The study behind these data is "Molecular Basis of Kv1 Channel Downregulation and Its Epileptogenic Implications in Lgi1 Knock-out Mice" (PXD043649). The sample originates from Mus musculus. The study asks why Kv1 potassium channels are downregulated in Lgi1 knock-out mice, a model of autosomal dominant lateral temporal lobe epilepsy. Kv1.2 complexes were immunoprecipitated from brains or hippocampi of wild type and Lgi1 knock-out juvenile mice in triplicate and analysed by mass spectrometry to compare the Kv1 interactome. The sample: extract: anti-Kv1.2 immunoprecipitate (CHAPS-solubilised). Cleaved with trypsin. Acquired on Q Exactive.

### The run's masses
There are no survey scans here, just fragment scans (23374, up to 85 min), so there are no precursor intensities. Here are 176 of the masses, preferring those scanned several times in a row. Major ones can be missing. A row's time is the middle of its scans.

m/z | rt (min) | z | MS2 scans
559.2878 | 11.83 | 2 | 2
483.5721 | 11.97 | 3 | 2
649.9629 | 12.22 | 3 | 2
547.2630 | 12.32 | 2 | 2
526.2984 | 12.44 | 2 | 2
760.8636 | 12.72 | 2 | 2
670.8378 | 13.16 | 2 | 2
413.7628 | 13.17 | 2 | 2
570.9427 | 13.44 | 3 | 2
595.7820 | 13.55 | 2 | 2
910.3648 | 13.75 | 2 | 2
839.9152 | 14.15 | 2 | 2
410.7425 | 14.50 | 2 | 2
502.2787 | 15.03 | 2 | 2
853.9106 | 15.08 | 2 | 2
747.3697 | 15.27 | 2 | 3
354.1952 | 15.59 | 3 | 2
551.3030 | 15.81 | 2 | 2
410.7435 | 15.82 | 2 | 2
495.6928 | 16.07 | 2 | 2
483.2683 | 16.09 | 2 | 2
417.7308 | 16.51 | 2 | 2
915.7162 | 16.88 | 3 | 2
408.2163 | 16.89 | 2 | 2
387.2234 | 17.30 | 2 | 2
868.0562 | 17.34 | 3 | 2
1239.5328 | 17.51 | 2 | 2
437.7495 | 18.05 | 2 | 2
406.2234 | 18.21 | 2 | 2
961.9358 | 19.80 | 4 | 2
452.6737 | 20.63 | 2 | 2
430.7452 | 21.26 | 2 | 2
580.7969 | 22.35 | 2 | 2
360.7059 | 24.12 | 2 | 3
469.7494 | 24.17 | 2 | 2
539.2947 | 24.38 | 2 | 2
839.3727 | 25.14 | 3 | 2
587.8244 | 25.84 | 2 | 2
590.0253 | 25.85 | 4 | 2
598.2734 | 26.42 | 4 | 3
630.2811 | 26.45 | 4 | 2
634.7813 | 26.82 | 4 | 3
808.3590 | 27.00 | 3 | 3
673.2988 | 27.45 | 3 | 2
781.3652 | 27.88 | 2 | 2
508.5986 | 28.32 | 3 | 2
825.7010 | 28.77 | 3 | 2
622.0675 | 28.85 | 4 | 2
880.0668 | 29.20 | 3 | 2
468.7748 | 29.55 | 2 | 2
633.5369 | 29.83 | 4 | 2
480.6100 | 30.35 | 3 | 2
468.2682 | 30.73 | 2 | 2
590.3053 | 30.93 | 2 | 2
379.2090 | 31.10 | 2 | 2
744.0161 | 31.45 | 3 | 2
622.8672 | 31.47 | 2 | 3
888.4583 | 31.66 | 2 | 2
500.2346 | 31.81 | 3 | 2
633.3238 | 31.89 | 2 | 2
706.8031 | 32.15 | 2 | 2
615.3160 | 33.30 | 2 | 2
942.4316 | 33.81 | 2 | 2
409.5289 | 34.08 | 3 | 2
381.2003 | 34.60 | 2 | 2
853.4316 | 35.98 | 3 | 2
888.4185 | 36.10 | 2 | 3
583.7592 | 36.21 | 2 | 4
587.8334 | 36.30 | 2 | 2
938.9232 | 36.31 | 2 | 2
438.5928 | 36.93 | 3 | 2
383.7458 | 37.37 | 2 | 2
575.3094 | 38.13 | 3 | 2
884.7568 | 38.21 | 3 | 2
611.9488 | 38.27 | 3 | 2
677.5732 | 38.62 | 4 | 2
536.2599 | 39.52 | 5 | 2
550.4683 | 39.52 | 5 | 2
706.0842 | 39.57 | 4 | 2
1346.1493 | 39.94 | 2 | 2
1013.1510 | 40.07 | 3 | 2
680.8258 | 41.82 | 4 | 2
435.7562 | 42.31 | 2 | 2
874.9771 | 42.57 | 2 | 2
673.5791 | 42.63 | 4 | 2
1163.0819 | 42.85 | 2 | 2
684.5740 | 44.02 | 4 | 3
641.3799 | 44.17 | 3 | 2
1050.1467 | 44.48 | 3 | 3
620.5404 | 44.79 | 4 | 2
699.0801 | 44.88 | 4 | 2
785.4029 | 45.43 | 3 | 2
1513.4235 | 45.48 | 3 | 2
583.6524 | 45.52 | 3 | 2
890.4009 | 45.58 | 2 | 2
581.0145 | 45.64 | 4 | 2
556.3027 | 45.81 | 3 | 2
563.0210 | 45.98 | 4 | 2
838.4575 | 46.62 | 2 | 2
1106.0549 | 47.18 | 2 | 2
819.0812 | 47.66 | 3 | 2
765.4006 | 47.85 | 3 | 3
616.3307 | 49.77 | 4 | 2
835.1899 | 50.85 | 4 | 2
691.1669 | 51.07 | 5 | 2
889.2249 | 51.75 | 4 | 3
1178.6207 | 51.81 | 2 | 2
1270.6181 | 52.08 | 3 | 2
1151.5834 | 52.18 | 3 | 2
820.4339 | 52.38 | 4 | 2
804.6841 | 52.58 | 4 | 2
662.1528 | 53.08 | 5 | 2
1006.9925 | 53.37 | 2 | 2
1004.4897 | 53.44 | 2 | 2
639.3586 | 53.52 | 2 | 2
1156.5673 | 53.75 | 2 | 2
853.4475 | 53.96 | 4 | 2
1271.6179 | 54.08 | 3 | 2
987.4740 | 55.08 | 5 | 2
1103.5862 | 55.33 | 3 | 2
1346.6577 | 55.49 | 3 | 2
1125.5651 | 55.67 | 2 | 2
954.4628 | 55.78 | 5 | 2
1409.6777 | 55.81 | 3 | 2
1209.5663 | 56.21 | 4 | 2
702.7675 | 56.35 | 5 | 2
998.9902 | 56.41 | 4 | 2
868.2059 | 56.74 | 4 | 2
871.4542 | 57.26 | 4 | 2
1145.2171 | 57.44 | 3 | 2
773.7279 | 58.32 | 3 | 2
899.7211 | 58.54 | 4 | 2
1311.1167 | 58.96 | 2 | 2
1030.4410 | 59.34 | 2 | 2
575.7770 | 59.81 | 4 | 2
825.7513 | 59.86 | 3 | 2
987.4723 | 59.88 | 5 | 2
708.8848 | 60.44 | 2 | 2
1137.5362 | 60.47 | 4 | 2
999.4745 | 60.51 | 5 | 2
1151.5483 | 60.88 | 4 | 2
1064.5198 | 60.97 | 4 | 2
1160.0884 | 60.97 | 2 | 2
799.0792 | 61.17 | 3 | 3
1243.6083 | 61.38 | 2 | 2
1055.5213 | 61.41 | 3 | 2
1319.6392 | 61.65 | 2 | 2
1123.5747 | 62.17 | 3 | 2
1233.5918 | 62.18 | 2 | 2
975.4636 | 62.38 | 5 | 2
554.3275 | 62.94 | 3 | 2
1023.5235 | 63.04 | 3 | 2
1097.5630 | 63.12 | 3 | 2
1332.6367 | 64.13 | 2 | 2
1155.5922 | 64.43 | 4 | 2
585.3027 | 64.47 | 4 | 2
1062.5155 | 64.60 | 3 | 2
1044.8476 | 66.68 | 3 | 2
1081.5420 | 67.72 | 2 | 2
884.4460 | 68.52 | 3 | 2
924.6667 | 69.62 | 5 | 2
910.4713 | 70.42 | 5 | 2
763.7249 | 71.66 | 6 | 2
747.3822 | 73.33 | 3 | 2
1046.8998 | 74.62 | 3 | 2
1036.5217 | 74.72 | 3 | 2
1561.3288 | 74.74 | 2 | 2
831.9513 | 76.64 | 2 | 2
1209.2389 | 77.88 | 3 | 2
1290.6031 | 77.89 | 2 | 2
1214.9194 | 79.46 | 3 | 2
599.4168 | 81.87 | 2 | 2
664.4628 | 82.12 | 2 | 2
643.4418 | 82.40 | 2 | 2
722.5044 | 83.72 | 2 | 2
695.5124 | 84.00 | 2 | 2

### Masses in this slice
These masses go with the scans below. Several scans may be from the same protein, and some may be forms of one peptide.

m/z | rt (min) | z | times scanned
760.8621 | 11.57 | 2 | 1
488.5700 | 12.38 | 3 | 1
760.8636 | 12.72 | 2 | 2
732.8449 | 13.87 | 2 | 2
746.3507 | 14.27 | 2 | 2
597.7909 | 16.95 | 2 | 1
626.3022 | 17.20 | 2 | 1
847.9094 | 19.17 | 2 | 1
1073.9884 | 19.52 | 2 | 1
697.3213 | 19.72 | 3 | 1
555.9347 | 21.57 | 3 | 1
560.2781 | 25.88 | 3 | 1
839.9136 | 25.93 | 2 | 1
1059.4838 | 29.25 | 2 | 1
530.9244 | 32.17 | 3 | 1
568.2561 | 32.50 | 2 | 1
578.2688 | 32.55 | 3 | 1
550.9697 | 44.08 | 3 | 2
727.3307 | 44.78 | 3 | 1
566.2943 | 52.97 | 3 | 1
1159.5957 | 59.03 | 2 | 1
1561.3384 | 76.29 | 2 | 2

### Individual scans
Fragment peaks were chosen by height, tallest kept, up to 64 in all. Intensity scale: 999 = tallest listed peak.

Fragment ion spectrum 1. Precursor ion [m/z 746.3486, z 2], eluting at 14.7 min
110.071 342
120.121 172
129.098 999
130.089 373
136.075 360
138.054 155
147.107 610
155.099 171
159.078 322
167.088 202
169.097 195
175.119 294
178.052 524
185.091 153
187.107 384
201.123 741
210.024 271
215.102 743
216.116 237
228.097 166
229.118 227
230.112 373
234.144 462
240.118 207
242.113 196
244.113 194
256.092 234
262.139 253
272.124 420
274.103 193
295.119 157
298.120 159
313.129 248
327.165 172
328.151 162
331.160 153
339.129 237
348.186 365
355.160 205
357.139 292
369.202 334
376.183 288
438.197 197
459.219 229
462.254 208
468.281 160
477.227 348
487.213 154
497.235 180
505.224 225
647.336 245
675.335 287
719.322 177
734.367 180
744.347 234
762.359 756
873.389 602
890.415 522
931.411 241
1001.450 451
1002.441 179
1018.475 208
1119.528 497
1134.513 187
Best candidate: VDGTTQQS[+27.9949]GIENSK (85%)
Annotated peaks: 234.144 y(2) +SK; 348.186 y(3) +N; 477.227 y(4) +E; 647.336 y(6) +GI; 762.359 y(7) +S[+27.9949]; 890.415 y(8) +Q; 1018.475 y(9) +Q; 1119.528 y(10) +T; 215.102 b(2) +VD; 272.124 b(3) +G; 331.160 y(3)-NH3; 459.219 y(4)-H2O; 744.347 y(7)-H2O; 873.389 y(8)-NH3; 1001.450 y(9)-NH3; 355.160 b(4)-H2O; 187.107 a(2); 256.092 internal-DGT-H2O; 274.103 internal-DGT

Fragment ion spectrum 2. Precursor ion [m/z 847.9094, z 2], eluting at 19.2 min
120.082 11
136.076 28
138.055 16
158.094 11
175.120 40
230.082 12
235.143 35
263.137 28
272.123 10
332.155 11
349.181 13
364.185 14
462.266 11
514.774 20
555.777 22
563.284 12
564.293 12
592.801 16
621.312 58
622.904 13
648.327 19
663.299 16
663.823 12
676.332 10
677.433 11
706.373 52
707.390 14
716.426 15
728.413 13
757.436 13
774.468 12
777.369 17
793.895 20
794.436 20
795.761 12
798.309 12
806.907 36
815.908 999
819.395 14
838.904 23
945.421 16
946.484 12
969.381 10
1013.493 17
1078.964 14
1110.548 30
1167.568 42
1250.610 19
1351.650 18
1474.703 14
Best candidate: VYTM[+15.9949]GPPREE[+57.0215]LSSR (85%); VYTM[+15.9949]GPPRE[+57.0215]ELSSR (5%)
Annotated peaks, assuming the first: 175.120 y(1) +R; 349.181 y(3) +SS; 462.266 y(4) +L; 648.327 y(5) +E[+57.0215]; 777.369 y(6) +E; 564.293 y(9)++ +PPR; 592.801 y(10)++ +G; 263.137 b(2) +VY; 364.185 b(3) +T; 332.155 y(3)-NH3; 1013.493 y(8)-NH3; 1110.548 y(9)-NH3; 555.777 y(9)-NH3++; 1167.568 y(10)-NH3; 235.143 a(2); 815.908 precursor-CH4SO++; 838.904 precursor-H2O++; 136.076 imm(Y)

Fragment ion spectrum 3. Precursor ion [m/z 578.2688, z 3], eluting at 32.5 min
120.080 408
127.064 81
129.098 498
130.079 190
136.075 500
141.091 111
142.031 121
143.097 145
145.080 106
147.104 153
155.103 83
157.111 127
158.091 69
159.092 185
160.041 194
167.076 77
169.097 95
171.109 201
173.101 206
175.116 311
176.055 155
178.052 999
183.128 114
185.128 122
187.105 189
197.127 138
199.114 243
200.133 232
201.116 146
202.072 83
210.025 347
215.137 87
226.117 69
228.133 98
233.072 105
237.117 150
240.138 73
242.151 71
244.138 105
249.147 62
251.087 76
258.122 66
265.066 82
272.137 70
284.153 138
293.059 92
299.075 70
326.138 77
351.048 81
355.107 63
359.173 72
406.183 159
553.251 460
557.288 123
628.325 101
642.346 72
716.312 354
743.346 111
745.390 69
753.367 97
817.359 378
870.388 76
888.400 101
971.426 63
Best candidate: TSLPTEDTATYFC[+57.0215]AR (90%)
Annotated peaks: 175.116 y(1) +R; 406.183 y(3) +C[+57.0215]A; 553.251 y(4) +F; 716.312 y(5) +Y; 817.359 y(6) +T; 888.400 y(7) +A; 158.091 y(1)-NH3; 870.388 y(7)-H2O; 971.426 y(8)-H2O; 120.080 imm(F); 136.075 imm(Y)

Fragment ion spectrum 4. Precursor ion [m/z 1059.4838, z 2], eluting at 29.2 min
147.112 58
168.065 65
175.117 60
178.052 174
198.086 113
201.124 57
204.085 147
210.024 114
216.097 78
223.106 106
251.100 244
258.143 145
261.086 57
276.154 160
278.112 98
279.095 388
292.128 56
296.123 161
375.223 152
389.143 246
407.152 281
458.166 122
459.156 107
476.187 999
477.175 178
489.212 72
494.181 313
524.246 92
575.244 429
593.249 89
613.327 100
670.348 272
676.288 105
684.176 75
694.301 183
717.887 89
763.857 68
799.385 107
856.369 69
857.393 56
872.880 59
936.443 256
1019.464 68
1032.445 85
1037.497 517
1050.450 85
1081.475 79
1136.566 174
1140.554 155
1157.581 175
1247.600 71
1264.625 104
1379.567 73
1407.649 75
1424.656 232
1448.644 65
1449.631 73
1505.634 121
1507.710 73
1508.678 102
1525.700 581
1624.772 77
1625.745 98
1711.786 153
Best candidate: [+27.9949]-SYQSVTC[+57.0215]QVTHEGHTVEK (75%); S[+27.9949]YQSVTC[+57.0215]QVTHEGHTVEK (15%)
Annotated peaks, assuming the first: 147.112 y(1) +K; 276.154 y(2) +E; 375.223 y(3) +V; 613.327 y(5) +HT; 670.348 y(6) +G; 799.385 y(7) +E; 936.443 y(8) +H; 1037.497 y(9) +T; 1136.566 y(10) +V; 1264.625 y(11) +Q; 1424.656 y(12) +C[+57.0215]; 1525.700 y(13) +T; 1624.772 y(14) +V; 1711.786 y(15) +S; 279.095 b(2) +[+27.9949]-SY; 407.152 b(3) +Q; 494.181 b(4) +S; 593.249 b(5) +V; 694.301 b(6) +T; 1081.475 b(9) +C[+57.0215]QV; 1505.634 b(13); 258.143 y(2)-H2O; 1247.600 y(11)-NH3; 1407.649 y(12)-NH3; 1507.710 y(13)-H2O; 1508.678 y(13)-NH3; 261.086 b(2)-H2O; 389.143 b(3)-H2O; 575.244 b(5)-H2O; 676.288 b(6)-H2O; 251.100 a(2); 198.086 internal-QS-H2O; 201.124 internal-VT; 216.097 internal-QS; 292.128 internal-YQ; 489.212 internal-VTC[+57.0215]Q

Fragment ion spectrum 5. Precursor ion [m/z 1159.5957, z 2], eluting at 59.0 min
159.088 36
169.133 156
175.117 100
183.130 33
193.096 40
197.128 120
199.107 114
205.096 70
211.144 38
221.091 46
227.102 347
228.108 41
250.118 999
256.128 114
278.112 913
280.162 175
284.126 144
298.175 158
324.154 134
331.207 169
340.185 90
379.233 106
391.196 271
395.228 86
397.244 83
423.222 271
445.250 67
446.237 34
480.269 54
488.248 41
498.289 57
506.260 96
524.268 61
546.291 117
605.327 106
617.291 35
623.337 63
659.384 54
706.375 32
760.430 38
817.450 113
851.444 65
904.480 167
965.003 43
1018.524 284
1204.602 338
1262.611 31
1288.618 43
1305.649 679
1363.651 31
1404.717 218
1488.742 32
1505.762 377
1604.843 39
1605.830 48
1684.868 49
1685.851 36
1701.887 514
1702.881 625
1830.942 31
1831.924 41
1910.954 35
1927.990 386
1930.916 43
Best candidate: [+57.0215]-GYLPEPVTVTWNSGTLTNGVR (70%)
Annotated peaks: 175.117 y(1) +R; 331.207 y(3) +GV; 445.250 y(4) +N; 659.384 y(6) +LT; 760.430 y(7) +T; 817.450 y(8) +G; 904.480 y(9) +S; 1018.524 y(10) +N; 1204.602 y(11) +W; 1305.649 y(12) +T; 1404.717 y(13) +V; 1505.762 y(14) +T; 1604.843 y(15) +V; 1701.887 y(16) +P; 851.444 y(16)++; 1830.942 y(17) +E; 1927.990 y(18) +P; 278.112 b(2) +[+57.0215]-GY; 391.196 b(3) +L; 488.248 b(4) +P; 617.291 b(5) +E; 1288.618 y(12)-NH3; 1488.742 y(14)-NH3; 1684.868 y(16)-NH3; 1910.954 y(18)-NH3; 250.118 a(2); 169.133 internal-PV-CO; 197.128 internal-PV; 199.107 internal-PE-CO; 211.144 internal-LP; 227.102 internal-PE; 298.175 internal-PVT; 324.154 internal-PEP; 340.185 internal-LPE; 397.244 internal-PVTV; 423.222 internal-PEPV; 498.289 internal-PVTVT; 524.268 internal-PEPVT; 623.337 internal-PEPVTV; 1702.881 y(16) 13C

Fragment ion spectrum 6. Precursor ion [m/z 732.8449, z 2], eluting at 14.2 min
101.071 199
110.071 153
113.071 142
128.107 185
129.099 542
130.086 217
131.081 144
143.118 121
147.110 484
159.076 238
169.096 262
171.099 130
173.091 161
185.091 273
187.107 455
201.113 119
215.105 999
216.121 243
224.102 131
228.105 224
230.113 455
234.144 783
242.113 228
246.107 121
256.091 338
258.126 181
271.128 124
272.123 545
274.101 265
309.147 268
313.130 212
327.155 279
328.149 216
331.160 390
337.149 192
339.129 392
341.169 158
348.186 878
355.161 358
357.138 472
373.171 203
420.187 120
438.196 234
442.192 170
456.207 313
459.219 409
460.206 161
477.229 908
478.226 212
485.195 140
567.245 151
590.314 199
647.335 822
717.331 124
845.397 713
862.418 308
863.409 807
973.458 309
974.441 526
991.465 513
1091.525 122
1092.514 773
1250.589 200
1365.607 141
Relative to scan 1, this peptide measures about 27.01 Da lighter. Shared peaks include scan 1's b(2), b(3), y(2), y(3), y(4) and y(6). Moved by the same mass: that scan's y(8) to 863.409, y(9) to 991.465, y(10) to 1092.514.
Best candidate: VDGTTQQ[+0.9840]SGIENSK (85%); VDGTTQ[+0.9840]QSGIENSK (15%)
Annotated peaks, assuming the first: 234.144 y(2) +SK; 348.186 y(3) +N; 477.229 y(4) +E; 590.314 y(5) +I; 647.335 y(6) +G; 863.409 y(8) +Q[+0.9840]S; 991.465 y(9) +Q; 1092.514 y(10) +T; 1250.589 y(12) +GT; 1365.607 y(13) +D; 215.105 b(2) +VD; 272.123 b(3) +G; 373.171 b(4) +T; 130.086 y(1)-NH3; 331.160 y(3)-NH3; 459.219 y(4)-H2O; 460.206 y(4)-NH3; 845.397 y(8)-H2O; 973.458 y(9)-H2O; 974.441 y(9)-NH3; 355.161 b(4)-H2O; 456.207 b(5)-H2O; 187.107 a(2); 131.081 internal-GT-CO; 159.076 internal-GT; 230.113 internal-TQ; 256.091 internal-DGT-H2O; 274.101 internal-DGT; 101.071 imm(Q)

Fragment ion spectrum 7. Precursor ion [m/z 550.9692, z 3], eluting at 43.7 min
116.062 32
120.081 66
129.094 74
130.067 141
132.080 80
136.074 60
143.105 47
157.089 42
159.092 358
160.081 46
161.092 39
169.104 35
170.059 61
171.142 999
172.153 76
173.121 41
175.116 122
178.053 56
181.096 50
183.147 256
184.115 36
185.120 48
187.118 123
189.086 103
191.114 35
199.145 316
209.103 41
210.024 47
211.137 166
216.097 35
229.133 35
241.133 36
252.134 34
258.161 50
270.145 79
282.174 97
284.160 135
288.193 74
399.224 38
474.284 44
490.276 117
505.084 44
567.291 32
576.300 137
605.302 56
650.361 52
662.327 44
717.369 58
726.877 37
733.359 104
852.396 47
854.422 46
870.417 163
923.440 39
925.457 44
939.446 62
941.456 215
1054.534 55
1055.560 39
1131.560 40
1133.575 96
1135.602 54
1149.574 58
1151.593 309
Best candidate: VVSTLPISHQDWLR (75%)
Annotated peaks: 175.116 y(1) +R; 474.284 y(3) +WL; 717.369 y(5) +QD; 854.422 y(6) +H; 941.456 y(7) +S; 1054.534 y(8) +I; 1151.593 y(9) +P; 576.300 y(9)++; 726.877 y(12)++ +STL; 199.145 b(2) +VV; 229.133 y(3)-NH3++; 923.440 y(7)-H2O; 1133.575 y(9)-H2O; 567.291 y(9)-H2O++; 399.224 internal-STLP; 159.092 imm(W)

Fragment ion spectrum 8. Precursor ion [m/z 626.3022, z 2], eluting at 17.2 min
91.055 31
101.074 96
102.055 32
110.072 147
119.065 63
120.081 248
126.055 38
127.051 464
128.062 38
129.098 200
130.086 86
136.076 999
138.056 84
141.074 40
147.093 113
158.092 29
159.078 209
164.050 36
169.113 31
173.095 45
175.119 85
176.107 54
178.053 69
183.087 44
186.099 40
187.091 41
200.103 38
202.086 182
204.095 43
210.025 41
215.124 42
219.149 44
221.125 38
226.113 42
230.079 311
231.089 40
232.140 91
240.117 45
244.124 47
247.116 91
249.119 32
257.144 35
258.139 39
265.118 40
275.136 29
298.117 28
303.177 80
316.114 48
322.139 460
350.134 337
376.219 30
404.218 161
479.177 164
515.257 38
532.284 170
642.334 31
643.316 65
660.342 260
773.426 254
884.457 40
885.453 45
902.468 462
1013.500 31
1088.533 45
Best candidate: YE[+57.0215]ELQQTAGR (55%); [+57.0215]-YEELQQTAGR (15%)
From: Keratin, type II cytoskeletal 5 (KRT5, P13647, Homo sapiens) (or a close relative), a common contaminant, if the peptide is right
Annotated peaks, assuming the first: 175.119 y(1) +R; 232.140 y(2) +G; 303.177 y(3) +A; 532.284 y(5) +QT; 660.342 y(6) +Q; 773.426 y(7) +L; 902.468 y(8) +E; 1088.533 y(9) +E[+57.0215]; 350.134 b(2) +YE[+57.0215]; 479.177 b(3) +E; 158.092 y(1)-NH3; 515.257 y(5)-NH3; 642.334 y(6)-H2O; 643.316 y(6)-NH3; 884.457 y(8)-H2O; 322.139 a(2); 316.114 internal-E[+57.0215]E; 102.055 imm(E); 136.076 imm(Y); 885.453 y(8)-H2O 13C

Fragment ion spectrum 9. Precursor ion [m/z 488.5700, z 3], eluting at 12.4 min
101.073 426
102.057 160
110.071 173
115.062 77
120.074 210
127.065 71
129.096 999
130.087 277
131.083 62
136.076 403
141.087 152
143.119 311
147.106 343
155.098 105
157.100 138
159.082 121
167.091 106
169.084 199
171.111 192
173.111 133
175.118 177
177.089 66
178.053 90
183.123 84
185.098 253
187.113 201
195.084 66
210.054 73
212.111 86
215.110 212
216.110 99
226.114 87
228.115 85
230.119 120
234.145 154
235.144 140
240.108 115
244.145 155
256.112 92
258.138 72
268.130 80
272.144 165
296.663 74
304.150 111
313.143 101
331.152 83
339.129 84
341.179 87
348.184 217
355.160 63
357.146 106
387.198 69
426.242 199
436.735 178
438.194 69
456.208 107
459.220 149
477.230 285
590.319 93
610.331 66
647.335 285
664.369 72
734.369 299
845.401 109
Against scan 6, this peptide measures about 0.99 Da lighter. Shared peaks include that scan's y(2), y(3), y(4), y(5) and y(6).
Best candidate: VDGTTQQSGIENSK (90%)
Annotated peaks: 234.145 y(2) +SK; 348.184 y(3) +N; 477.230 y(4) +E; 590.319 y(5) +I; 647.335 y(6) +G; 734.369 y(7) +S; 130.087 y(1)-NH3; 459.220 y(4)-H2O; 845.401 y(8)-NH3; 355.160 b(4)-H2O; 456.208 b(5)-H2O

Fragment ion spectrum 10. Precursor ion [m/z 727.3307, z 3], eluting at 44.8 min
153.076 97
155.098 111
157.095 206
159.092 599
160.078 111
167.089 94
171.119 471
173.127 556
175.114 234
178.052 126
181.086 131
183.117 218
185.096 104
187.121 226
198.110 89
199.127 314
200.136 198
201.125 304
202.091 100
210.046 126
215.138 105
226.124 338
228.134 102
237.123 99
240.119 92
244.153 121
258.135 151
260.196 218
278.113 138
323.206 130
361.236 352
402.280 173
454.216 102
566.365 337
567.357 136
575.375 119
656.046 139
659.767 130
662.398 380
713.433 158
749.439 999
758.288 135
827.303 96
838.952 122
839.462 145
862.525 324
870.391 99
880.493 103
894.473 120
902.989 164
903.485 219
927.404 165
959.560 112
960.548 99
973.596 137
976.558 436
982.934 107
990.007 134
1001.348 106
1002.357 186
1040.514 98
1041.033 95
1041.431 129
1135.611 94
Best candidate: TPQNSDDC[+57.0215]TYNLSSTLTLK with a sodium ion in place of a proton (+21.982 Da); the site is not settled (40%)
Annotated peaks: 260.196 y(2) +LK; 575.375 y(5) +TLT; 749.439 y(7) +SS; 862.525 y(8) +L; 976.558 y(9) +N; 870.391 y(15)++; 927.404 y(16)++ +N; 982.934 y(17)-NH3++

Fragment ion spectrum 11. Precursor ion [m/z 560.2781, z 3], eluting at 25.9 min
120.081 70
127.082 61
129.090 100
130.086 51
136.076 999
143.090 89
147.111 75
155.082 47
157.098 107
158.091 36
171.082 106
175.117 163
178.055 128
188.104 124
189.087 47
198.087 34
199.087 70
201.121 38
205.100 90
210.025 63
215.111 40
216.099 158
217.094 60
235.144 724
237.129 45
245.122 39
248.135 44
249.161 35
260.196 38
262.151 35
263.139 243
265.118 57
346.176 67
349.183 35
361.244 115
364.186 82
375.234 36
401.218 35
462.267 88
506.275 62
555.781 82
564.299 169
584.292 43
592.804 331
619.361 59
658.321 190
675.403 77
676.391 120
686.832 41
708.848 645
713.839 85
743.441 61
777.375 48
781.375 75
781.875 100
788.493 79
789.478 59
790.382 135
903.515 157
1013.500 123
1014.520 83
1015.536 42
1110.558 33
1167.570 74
Relative to scan 2, the neutral mass is about 15.99 Da lighter. The peaks in common include scan 2's b(2), b(3), y(1), y(3), y(4), y(6), y(9)++ and y(10)++.
Best candidate: VYTMGPPRE[+57.0215]ELSSR (65%); VYTMGPPREE[+57.0215]LSSR (10%)
Annotated peaks, assuming the first: 175.117 y(1) +R; 262.151 y(2) +S; 349.183 y(3) +S; 462.267 y(4) +L; 777.375 y(6) +E[+57.0215]E; 564.299 y(9)++ +PPR; 592.804 y(10)++ +G; 658.321 y(11)++ +M; 708.848 y(12)++ +T; 790.382 y(13)++ +Y; 263.139 b(2) +VY; 364.186 b(3) +T; 158.091 y(1)-NH3; 245.122 y(2)-NH3; 1013.500 y(8)-NH3; 1110.558 y(9)-NH3; 555.781 y(9)-NH3++; 1167.570 y(10)-NH3; 584.292 y(10)-NH3++; 781.375 y(13)-H2O++; 346.176 b(3)-H2O; 235.144 a(2); 155.082 internal-GP; 265.118 internal-YT; 136.076 imm(Y); 781.875 y(13)-H2O++ 13C

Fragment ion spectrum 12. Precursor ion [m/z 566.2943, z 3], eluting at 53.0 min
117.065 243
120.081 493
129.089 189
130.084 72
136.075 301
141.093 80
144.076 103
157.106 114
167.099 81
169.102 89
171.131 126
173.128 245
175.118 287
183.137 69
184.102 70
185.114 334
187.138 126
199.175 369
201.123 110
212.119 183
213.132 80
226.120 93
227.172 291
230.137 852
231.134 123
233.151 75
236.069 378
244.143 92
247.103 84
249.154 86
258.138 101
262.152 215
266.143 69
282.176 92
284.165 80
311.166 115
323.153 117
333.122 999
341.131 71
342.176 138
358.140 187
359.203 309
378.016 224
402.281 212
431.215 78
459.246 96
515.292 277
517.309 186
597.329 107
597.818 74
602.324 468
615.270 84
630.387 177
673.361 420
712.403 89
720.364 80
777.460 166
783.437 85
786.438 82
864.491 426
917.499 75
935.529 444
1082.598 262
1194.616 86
Best candidate: unidentified

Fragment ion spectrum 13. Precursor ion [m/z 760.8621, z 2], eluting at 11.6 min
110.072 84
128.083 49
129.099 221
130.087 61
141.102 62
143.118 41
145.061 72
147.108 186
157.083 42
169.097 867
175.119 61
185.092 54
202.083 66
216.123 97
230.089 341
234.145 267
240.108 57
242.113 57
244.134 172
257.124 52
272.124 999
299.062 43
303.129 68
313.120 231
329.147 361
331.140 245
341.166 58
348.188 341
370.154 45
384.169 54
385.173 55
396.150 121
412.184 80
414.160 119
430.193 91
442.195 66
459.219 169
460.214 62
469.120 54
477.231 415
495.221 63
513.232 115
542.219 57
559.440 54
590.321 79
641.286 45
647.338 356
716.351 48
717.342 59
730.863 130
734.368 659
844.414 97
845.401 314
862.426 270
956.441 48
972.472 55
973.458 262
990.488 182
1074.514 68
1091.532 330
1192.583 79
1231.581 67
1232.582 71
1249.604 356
Best candidate: [+57.0215]-VDGTTQQSGIENSK (40%); VD[+57.0215]GTTQQSGIENSK (35%)
Annotated peaks, assuming the first: 234.145 y(2) +SK; 348.188 y(3) +N; 477.231 y(4) +E; 590.321 y(5) +I; 647.338 y(6) +G; 734.368 y(7) +S; 862.426 y(8) +Q; 990.488 y(9) +Q; 1091.532 y(10) +T; 1192.583 y(11) +T; 1249.604 y(12) +G; 272.124 b(2) +[+57.0215]-VD; 329.147 b(3) +G; 430.193 b(4) +T; 130.087 y(1)-NH3; 459.219 y(4)-H2O; 716.351 y(7)-H2O; 717.342 y(7)-NH3; 844.414 y(8)-H2O; 845.401 y(8)-NH3; 972.472 y(9)-H2O; 973.458 y(9)-NH3; 1074.514 y(10)-NH3; 1231.581 y(12)-H2O; 1232.582 y(12)-NH3; 412.184 b(4)-H2O; 513.232 b(5)-H2O; 641.286 b(6)-H2O; 145.061 internal-SG; 202.083 internal-NS; 257.124 internal-QQ

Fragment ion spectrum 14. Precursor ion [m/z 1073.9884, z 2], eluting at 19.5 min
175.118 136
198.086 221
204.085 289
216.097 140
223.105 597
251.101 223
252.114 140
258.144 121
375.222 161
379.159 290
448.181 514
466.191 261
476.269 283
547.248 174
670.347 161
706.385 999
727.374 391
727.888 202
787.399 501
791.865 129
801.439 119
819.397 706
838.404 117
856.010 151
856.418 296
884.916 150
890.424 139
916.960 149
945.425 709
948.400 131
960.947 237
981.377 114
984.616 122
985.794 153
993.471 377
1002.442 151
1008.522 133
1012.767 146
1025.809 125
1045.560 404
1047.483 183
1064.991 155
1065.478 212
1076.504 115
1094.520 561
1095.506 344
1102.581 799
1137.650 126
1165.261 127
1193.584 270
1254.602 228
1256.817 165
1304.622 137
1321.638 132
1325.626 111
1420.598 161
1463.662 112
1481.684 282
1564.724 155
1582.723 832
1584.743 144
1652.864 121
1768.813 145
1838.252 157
Best candidate: SYQSVTC[+57.0215]QVTHEGH[+57.0215]TVEK (80%); SYQSVTC[+57.0215]QVTHE[+57.0215]GHTVEK (10%)
Annotated peaks, assuming the first: 375.222 y(3) +VEK; 476.269 y(4) +T; 670.347 y(5) +H[+57.0215]; 727.374 y(6) +G; 856.418 y(7) +E; 993.471 y(8) +H; 1094.520 y(9) +T; 1193.584 y(10) +V; 1321.638 y(11) +Q; 1481.684 y(12) +C[+57.0215]; 1582.723 y(13) +T; 791.865 y(13)++; 1768.813 y(15) +SV; 884.916 y(15)++; 251.101 b(2) +SY; 379.159 b(3) +Q; 466.191 b(4) +S; 1420.598 b(12); 258.144 y(2)-H2O; 838.404 y(7)-H2O; 1076.504 y(9)-H2O; 1304.622 y(11)-NH3; 1463.662 y(12)-H2O; 1564.724 y(13)-H2O; 448.181 b(4)-H2O; 547.248 b(5)-H2O; 223.105 a(2); 1064.991 precursor-H2O++; 1065.478 precursor-NH3++; 198.086 internal-QS-H2O; 216.097 internal-QS

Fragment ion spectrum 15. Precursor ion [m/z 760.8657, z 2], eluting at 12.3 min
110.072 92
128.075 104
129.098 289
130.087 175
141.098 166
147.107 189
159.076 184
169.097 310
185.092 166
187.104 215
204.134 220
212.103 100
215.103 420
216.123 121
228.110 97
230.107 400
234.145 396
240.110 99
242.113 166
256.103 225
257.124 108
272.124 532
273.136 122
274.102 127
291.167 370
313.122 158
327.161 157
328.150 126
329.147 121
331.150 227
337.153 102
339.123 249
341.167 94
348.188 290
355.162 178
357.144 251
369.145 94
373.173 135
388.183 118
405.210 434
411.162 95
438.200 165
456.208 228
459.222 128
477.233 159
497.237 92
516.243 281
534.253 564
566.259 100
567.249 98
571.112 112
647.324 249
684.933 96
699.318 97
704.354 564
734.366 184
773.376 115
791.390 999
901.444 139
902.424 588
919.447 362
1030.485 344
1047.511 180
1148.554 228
Against scan 9, the neutral mass is about 57.03 Da heavier. Moved by the same mass: scan 9's y(2) to 291.167, y(3) to 405.210, y(4) to 534.253, y(6) to 704.354, y(7) to 791.390.
Best candidate: VDGTTQQSGIENSK[+57.0215] (55%); VDGTTQQSGIE[+57.0215]NSK (15%)
Annotated peaks, assuming the first: 204.134 y(1) +K[+57.0215]; 291.167 y(2) +S; 405.210 y(3) +N; 534.253 y(4) +E; 704.354 y(6) +GI; 791.390 y(7) +S; 919.447 y(8) +Q; 1047.511 y(9) +Q; 1148.554 y(10) +T; 215.103 b(2) +VD; 272.124 b(3) +G; 373.173 b(4) +T; 388.183 y(3)-NH3; 516.243 y(4)-H2O; 773.376 y(7)-H2O; 901.444 y(8)-H2O; 902.424 y(8)-NH3; 1030.485 y(9)-NH3; 355.162 b(4)-H2O; 456.208 b(5)-H2O; 159.076 internal-GT; 257.124 internal-QQ; 274.102 internal-DGT; 459.222 internal-TTQQ

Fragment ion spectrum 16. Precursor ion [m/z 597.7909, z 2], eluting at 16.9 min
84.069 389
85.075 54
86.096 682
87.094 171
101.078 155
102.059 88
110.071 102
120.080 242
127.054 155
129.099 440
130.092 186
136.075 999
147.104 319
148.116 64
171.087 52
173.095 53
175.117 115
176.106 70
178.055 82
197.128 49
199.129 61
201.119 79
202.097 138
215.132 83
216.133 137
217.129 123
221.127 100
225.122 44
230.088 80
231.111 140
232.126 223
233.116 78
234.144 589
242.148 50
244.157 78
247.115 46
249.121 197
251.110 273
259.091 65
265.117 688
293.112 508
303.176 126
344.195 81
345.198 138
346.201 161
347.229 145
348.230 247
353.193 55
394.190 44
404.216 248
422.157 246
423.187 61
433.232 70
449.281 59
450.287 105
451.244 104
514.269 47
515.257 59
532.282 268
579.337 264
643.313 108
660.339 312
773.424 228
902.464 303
Best candidate: YEELQQTAGR (99%)
From: Keratin, type II cytoskeletal 5 (KRT5, P13647, Homo sapiens) (or a close relative), a common contaminant
Annotated peaks: 175.117 y(1) +R; 303.176 y(3) +AG; 532.282 y(5) +QT; 660.339 y(6) +Q; 773.424 y(7) +L; 902.464 y(8) +E; 293.112 b(2) +YE; 422.157 b(3) +E; 514.269 y(5)-H2O; 515.257 y(5)-NH3; 643.313 y(6)-NH3; 265.117 a(2); 86.096 imm(L/I); 136.075 imm(Y)

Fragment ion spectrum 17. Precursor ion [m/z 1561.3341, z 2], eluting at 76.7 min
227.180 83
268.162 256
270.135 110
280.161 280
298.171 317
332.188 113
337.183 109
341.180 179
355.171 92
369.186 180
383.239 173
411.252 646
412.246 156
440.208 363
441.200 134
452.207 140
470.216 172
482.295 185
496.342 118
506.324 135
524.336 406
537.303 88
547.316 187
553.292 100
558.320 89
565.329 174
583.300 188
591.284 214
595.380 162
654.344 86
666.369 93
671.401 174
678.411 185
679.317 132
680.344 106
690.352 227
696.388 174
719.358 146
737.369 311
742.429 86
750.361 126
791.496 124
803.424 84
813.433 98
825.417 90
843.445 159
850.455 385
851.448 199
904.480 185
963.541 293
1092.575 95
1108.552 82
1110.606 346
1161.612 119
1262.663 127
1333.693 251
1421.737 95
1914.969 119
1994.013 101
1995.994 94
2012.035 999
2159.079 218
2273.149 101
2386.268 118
Best candidate: [+57.0215]-DPVAPTVLIFPPAADQVATGTVTIVC[+57.0215]VANK (30%); D[+57.0215]PVAPTVLIFPPAADQVATGTVTIVC[+57.0215]VANK (5%)
Annotated peaks, assuming the first: 332.188 y(3) +ANK; 591.284 y(5) +C[+57.0215]V; 690.352 y(6) +V; 803.424 y(7) +I; 904.480 y(8) +T; 1161.612 y(11) +GTV; 1262.663 y(12) +T; 1333.693 y(13) +A; 1914.969 y(19); 2012.035 y(20) +P; 2159.079 y(21) +F; 440.208 b(4); 737.369 b(7) +PTV; 850.455 b(8) +L; 963.541 b(9) +I; 1110.606 b(10) +F; 1994.013 y(20)-H2O; 719.358 b(7)-H2O; 341.180 a(3); 268.162 internal-PVA; 280.161 internal-PTV-H2O; 298.171 internal-PTV; 337.183 internal-PPAA; 411.252 internal-PTVL; 452.207 internal-PPAAD; 524.336 internal-PTVLI; 565.329 internal-PVAPTV; 671.401 internal-PTVLIF

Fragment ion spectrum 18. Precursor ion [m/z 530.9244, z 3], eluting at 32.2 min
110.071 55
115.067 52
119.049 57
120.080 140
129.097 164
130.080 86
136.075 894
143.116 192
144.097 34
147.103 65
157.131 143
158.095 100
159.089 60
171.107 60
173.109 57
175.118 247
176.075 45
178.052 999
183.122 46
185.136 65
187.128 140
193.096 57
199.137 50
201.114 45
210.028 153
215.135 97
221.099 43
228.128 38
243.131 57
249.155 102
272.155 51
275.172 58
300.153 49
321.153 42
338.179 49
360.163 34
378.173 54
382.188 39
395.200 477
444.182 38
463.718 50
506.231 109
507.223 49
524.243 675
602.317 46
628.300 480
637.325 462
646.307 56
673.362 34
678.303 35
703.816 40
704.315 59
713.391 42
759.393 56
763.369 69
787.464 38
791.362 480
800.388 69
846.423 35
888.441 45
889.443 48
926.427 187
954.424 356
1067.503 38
Best candidate: AIDRGDYYLEGYR (99%)
From: Protein-L-isoaspartate O-methyltransferase domain-containing protein 1 (Pcmtd1, P59913)
Annotated peaks: 175.118 y(1) +R; 338.179 y(2) +Y; 395.200 y(3) +G; 524.243 y(4) +E; 637.325 y(5) +L; 800.388 y(6) +Y; 646.307 y(10)++; 703.816 y(11)++ +D; 300.153 b(3) +AID; 628.300 b(6) +RGD; 791.362 b(7) +Y; 954.424 b(8) +Y; 1067.503 b(9) +L; 321.153 y(2)-NH3; 378.173 y(3)-NH3; 506.231 y(4)-H2O; 157.131 a(2); 763.369 a(7); 926.427 a(8); 215.135 internal-LE-CO; 243.131 internal-LE; 444.182 internal-DRGD; 136.075 imm(Y); 704.315 y(11)++ 13C

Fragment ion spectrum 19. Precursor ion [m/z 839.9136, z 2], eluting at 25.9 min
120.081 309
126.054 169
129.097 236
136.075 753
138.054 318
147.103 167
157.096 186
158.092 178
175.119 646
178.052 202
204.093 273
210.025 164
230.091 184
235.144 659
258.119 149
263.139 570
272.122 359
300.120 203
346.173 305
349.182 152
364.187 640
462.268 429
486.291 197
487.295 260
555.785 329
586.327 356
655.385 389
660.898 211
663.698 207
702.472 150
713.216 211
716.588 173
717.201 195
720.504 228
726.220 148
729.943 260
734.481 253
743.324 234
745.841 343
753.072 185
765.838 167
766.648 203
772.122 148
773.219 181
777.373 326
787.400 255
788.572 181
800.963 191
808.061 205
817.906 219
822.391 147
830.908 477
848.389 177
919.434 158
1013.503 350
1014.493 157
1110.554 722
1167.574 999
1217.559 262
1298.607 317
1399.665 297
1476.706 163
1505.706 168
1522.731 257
Best candidate: VYTMGPPRE[+57.0215]ELSSR (30%); VYTMGPPREE[+57.0215]LSSR (10%)
Annotated peaks, assuming the first: 175.119 y(1) +R; 349.182 y(3) +SS; 462.268 y(4) +L; 777.373 y(6) +E[+57.0215]E; 263.139 b(2) +VY; 364.187 b(3) +T; 1217.559 b(10); 158.092 y(1)-NH3; 1013.503 y(8)-NH3; 1110.554 y(9)-NH3; 555.785 y(9)-NH3++; 1167.574 y(10)-NH3; 1298.607 y(11)-NH3; 346.173 b(3)-H2O; 1399.665 b(12)-H2O; 235.144 a(2); 830.908 precursor-H2O++; 136.075 imm(Y)

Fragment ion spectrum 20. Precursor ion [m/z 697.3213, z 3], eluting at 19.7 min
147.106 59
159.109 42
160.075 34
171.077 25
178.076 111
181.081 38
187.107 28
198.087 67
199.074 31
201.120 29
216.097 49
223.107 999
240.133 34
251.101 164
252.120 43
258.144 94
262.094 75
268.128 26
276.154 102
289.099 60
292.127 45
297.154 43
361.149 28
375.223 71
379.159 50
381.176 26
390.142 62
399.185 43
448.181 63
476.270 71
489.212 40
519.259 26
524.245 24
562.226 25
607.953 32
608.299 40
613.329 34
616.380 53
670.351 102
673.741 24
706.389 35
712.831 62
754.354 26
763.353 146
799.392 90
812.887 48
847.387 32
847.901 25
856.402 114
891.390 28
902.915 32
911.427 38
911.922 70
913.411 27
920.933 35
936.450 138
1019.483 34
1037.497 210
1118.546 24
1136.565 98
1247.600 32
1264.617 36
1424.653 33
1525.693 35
Best candidate: SYQSVTC[+57.0215]QVTHEGHTVEK (99%)
Annotated peaks: 276.154 y(2) +EK; 375.223 y(3) +V; 476.270 y(4) +T; 613.329 y(5) +H; 670.351 y(6) +G; 799.392 y(7) +E; 936.450 y(8) +H; 1037.497 y(9) +T; 1136.565 y(10) +V; 1264.617 y(11) +Q; 1424.653 y(12) +C[+57.0215]; 712.831 y(12)++; 1525.693 y(13) +T; 763.353 y(13)++; 812.887 y(14)++ +V; 856.402 y(15)++ +S; 251.101 b(2) +SY; 379.159 b(3) +Q; 258.144 y(2)-H2O; 1019.483 y(9)-H2O; 1118.546 y(10)-H2O; 1247.600 y(11)-NH3; 754.354 y(13)-H2O++; 911.427 y(16)-H2O++; 911.922 y(16)-NH3++; 361.149 b(3)-H2O; 448.181 b(4)-H2O; 223.107 a(2); 187.107 internal-SV; 198.087 internal-QS-H2O; 216.097 internal-QS; 292.127 internal-YQ; 390.142 internal-TC[+57.0215]Q; 489.212 internal-VTC[+57.0215]Q

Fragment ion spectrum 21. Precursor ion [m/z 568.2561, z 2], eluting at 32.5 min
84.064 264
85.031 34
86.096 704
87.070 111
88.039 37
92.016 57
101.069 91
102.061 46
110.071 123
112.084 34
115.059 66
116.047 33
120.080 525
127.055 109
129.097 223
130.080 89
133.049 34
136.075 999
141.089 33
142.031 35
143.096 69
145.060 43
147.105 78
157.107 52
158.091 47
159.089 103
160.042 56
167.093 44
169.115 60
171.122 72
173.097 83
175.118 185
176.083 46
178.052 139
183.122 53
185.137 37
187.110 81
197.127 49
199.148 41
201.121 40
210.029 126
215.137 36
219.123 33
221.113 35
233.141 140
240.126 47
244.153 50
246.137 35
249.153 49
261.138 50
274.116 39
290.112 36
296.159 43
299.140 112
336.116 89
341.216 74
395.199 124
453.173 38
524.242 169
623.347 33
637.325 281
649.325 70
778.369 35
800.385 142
Compared with scan 18, this peptide measures about 455.25 Da lighter. Recurring here: that scan's y(1), y(3), y(4), y(5) and y(6). Moved by the same mass: scan 18's b(7) to 336.116 (b(3) here).
Best candidate: GDYYLEGYR (99%)
From: Protein-L-isoaspartate O-methyltransferase domain-containing protein 1 (Pcmtd1, P59913)
Annotated peaks: 175.118 y(1) +R; 395.199 y(3) +GY; 524.242 y(4) +E; 637.325 y(5) +L; 800.385 y(6) +Y; 336.116 b(3) +GDY; 157.107 y(1)-H2O; 158.091 y(1)-NH3; 145.060 a(2); 86.096 imm(L/I); 88.039 imm(D); 136.075 imm(Y)

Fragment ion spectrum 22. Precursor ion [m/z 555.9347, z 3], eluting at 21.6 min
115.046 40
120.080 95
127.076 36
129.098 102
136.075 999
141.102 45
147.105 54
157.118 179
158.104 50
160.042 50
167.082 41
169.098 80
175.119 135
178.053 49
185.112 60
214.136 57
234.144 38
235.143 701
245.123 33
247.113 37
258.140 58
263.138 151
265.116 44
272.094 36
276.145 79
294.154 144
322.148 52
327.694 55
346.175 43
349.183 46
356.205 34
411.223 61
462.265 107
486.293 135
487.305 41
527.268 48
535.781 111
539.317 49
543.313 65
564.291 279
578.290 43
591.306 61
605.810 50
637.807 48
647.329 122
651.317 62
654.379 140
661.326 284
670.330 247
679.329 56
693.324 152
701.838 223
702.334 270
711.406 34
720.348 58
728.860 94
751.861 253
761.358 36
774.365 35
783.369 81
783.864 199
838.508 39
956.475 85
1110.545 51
Against scan 2, the neutral mass is about 29.02 Da lighter. Recurring here: that scan's b(2), y(1), y(3) and y(4).
Best candidate: VYT[+27.9949]M[+15.9949]GPPREELSSR (90%)
Annotated peaks: 175.119 y(1) +R; 349.183 y(3) +SS; 462.265 y(4) +L; 591.306 y(5) +E; 720.348 y(6) +E; 535.781 y(9)++ +PPR; 564.291 y(10)++ +G; 637.807 y(11)++ +M[+15.9949]; 702.334 y(12)++ +T[+27.9949]; 783.864 y(13)++ +Y; 263.138 b(2) +VY; 245.123 y(2)-NH3; 956.475 y(8)-NH3; 527.268 y(9)-NH3++; 1110.545 y(10)-NH3; 605.810 y(11)-CH4SO++; 670.330 y(12)-CH4SO++; 693.324 y(12)-H2O++; 751.861 y(13)-CH4SO++; 235.143 a(2); 136.075 imm(Y)

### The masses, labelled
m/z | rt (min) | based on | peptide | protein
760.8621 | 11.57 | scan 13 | [+57.0215]-VDGTTQQSGIENSK (only a guess) | -
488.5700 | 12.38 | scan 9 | VDGTTQQSGIENSK | -
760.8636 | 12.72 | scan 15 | VDGTTQQSGIENSK[+57.0215] (uncertain) | -
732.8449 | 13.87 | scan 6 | VDGTTQQ[+0.9840]SGIENSK (site uncertain) | -
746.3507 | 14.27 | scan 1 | VDGTTQQS[+27.9949]GIENSK | -
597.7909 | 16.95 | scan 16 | YEELQQTAGR | KRT5 of Homo sapiens (or a close relative), a contaminant
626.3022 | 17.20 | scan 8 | YE[+57.0215]ELQQTAGR (uncertain) | KRT5 of Homo sapiens (or a close relative), a contaminant, if the peptide is right
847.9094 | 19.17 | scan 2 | VYTM[+15.9949]GPPREE[+57.0215]LSSR (site uncertain) | -
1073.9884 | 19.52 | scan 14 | SYQSVTC[+57.0215]QVTHEGH[+57.0215]TVEK (site uncertain) | -
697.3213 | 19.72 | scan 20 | SYQSVTC[+57.0215]QVTHEGHTVEK | -
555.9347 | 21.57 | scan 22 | VYT[+27.9949]M[+15.9949]GPPREELSSR | -
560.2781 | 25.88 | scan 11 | VYTMGPPRE[+57.0215]ELSSR (uncertain) | -
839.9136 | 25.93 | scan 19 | VYTMGPPRE[+57.0215]ELSSR (only a guess) | -
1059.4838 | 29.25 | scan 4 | [+27.9949]-SYQSVTC[+57.0215]QVTHEGHTVEK (site uncertain) | -
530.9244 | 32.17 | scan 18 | AIDRGDYYLEGYR | Pcmtd1
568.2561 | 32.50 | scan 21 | GDYYLEGYR | Pcmtd1
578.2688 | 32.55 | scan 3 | TSLPTEDTATYFC[+57.0215]AR | -
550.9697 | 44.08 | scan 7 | VVSTLPISHQDWLR (uncertain) | -
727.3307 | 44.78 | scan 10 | TPQNSDDC[+57.0215]TYNLSSTLTLK with a sodium ion in place of a proton (+21.982 Da) (unlocalised) (only a guess) | -
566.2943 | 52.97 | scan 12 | unassigned | -
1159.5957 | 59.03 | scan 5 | [+57.0215]-GYLPEPVTVTWNSGTLTNGVR (uncertain) | -
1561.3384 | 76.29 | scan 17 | [+57.0215]-DPVAPTVLIFPPAADQVATGTVTIVC[+57.0215]VANK (only a guess) | -

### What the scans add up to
- Scans 18 and 21: 2 peptides of Protein-L-isoaspartate O-methyltransferase domain-containing protein 1 (Pcmtd1, P59913). These scans cover residues 35-47 of its 357 residues.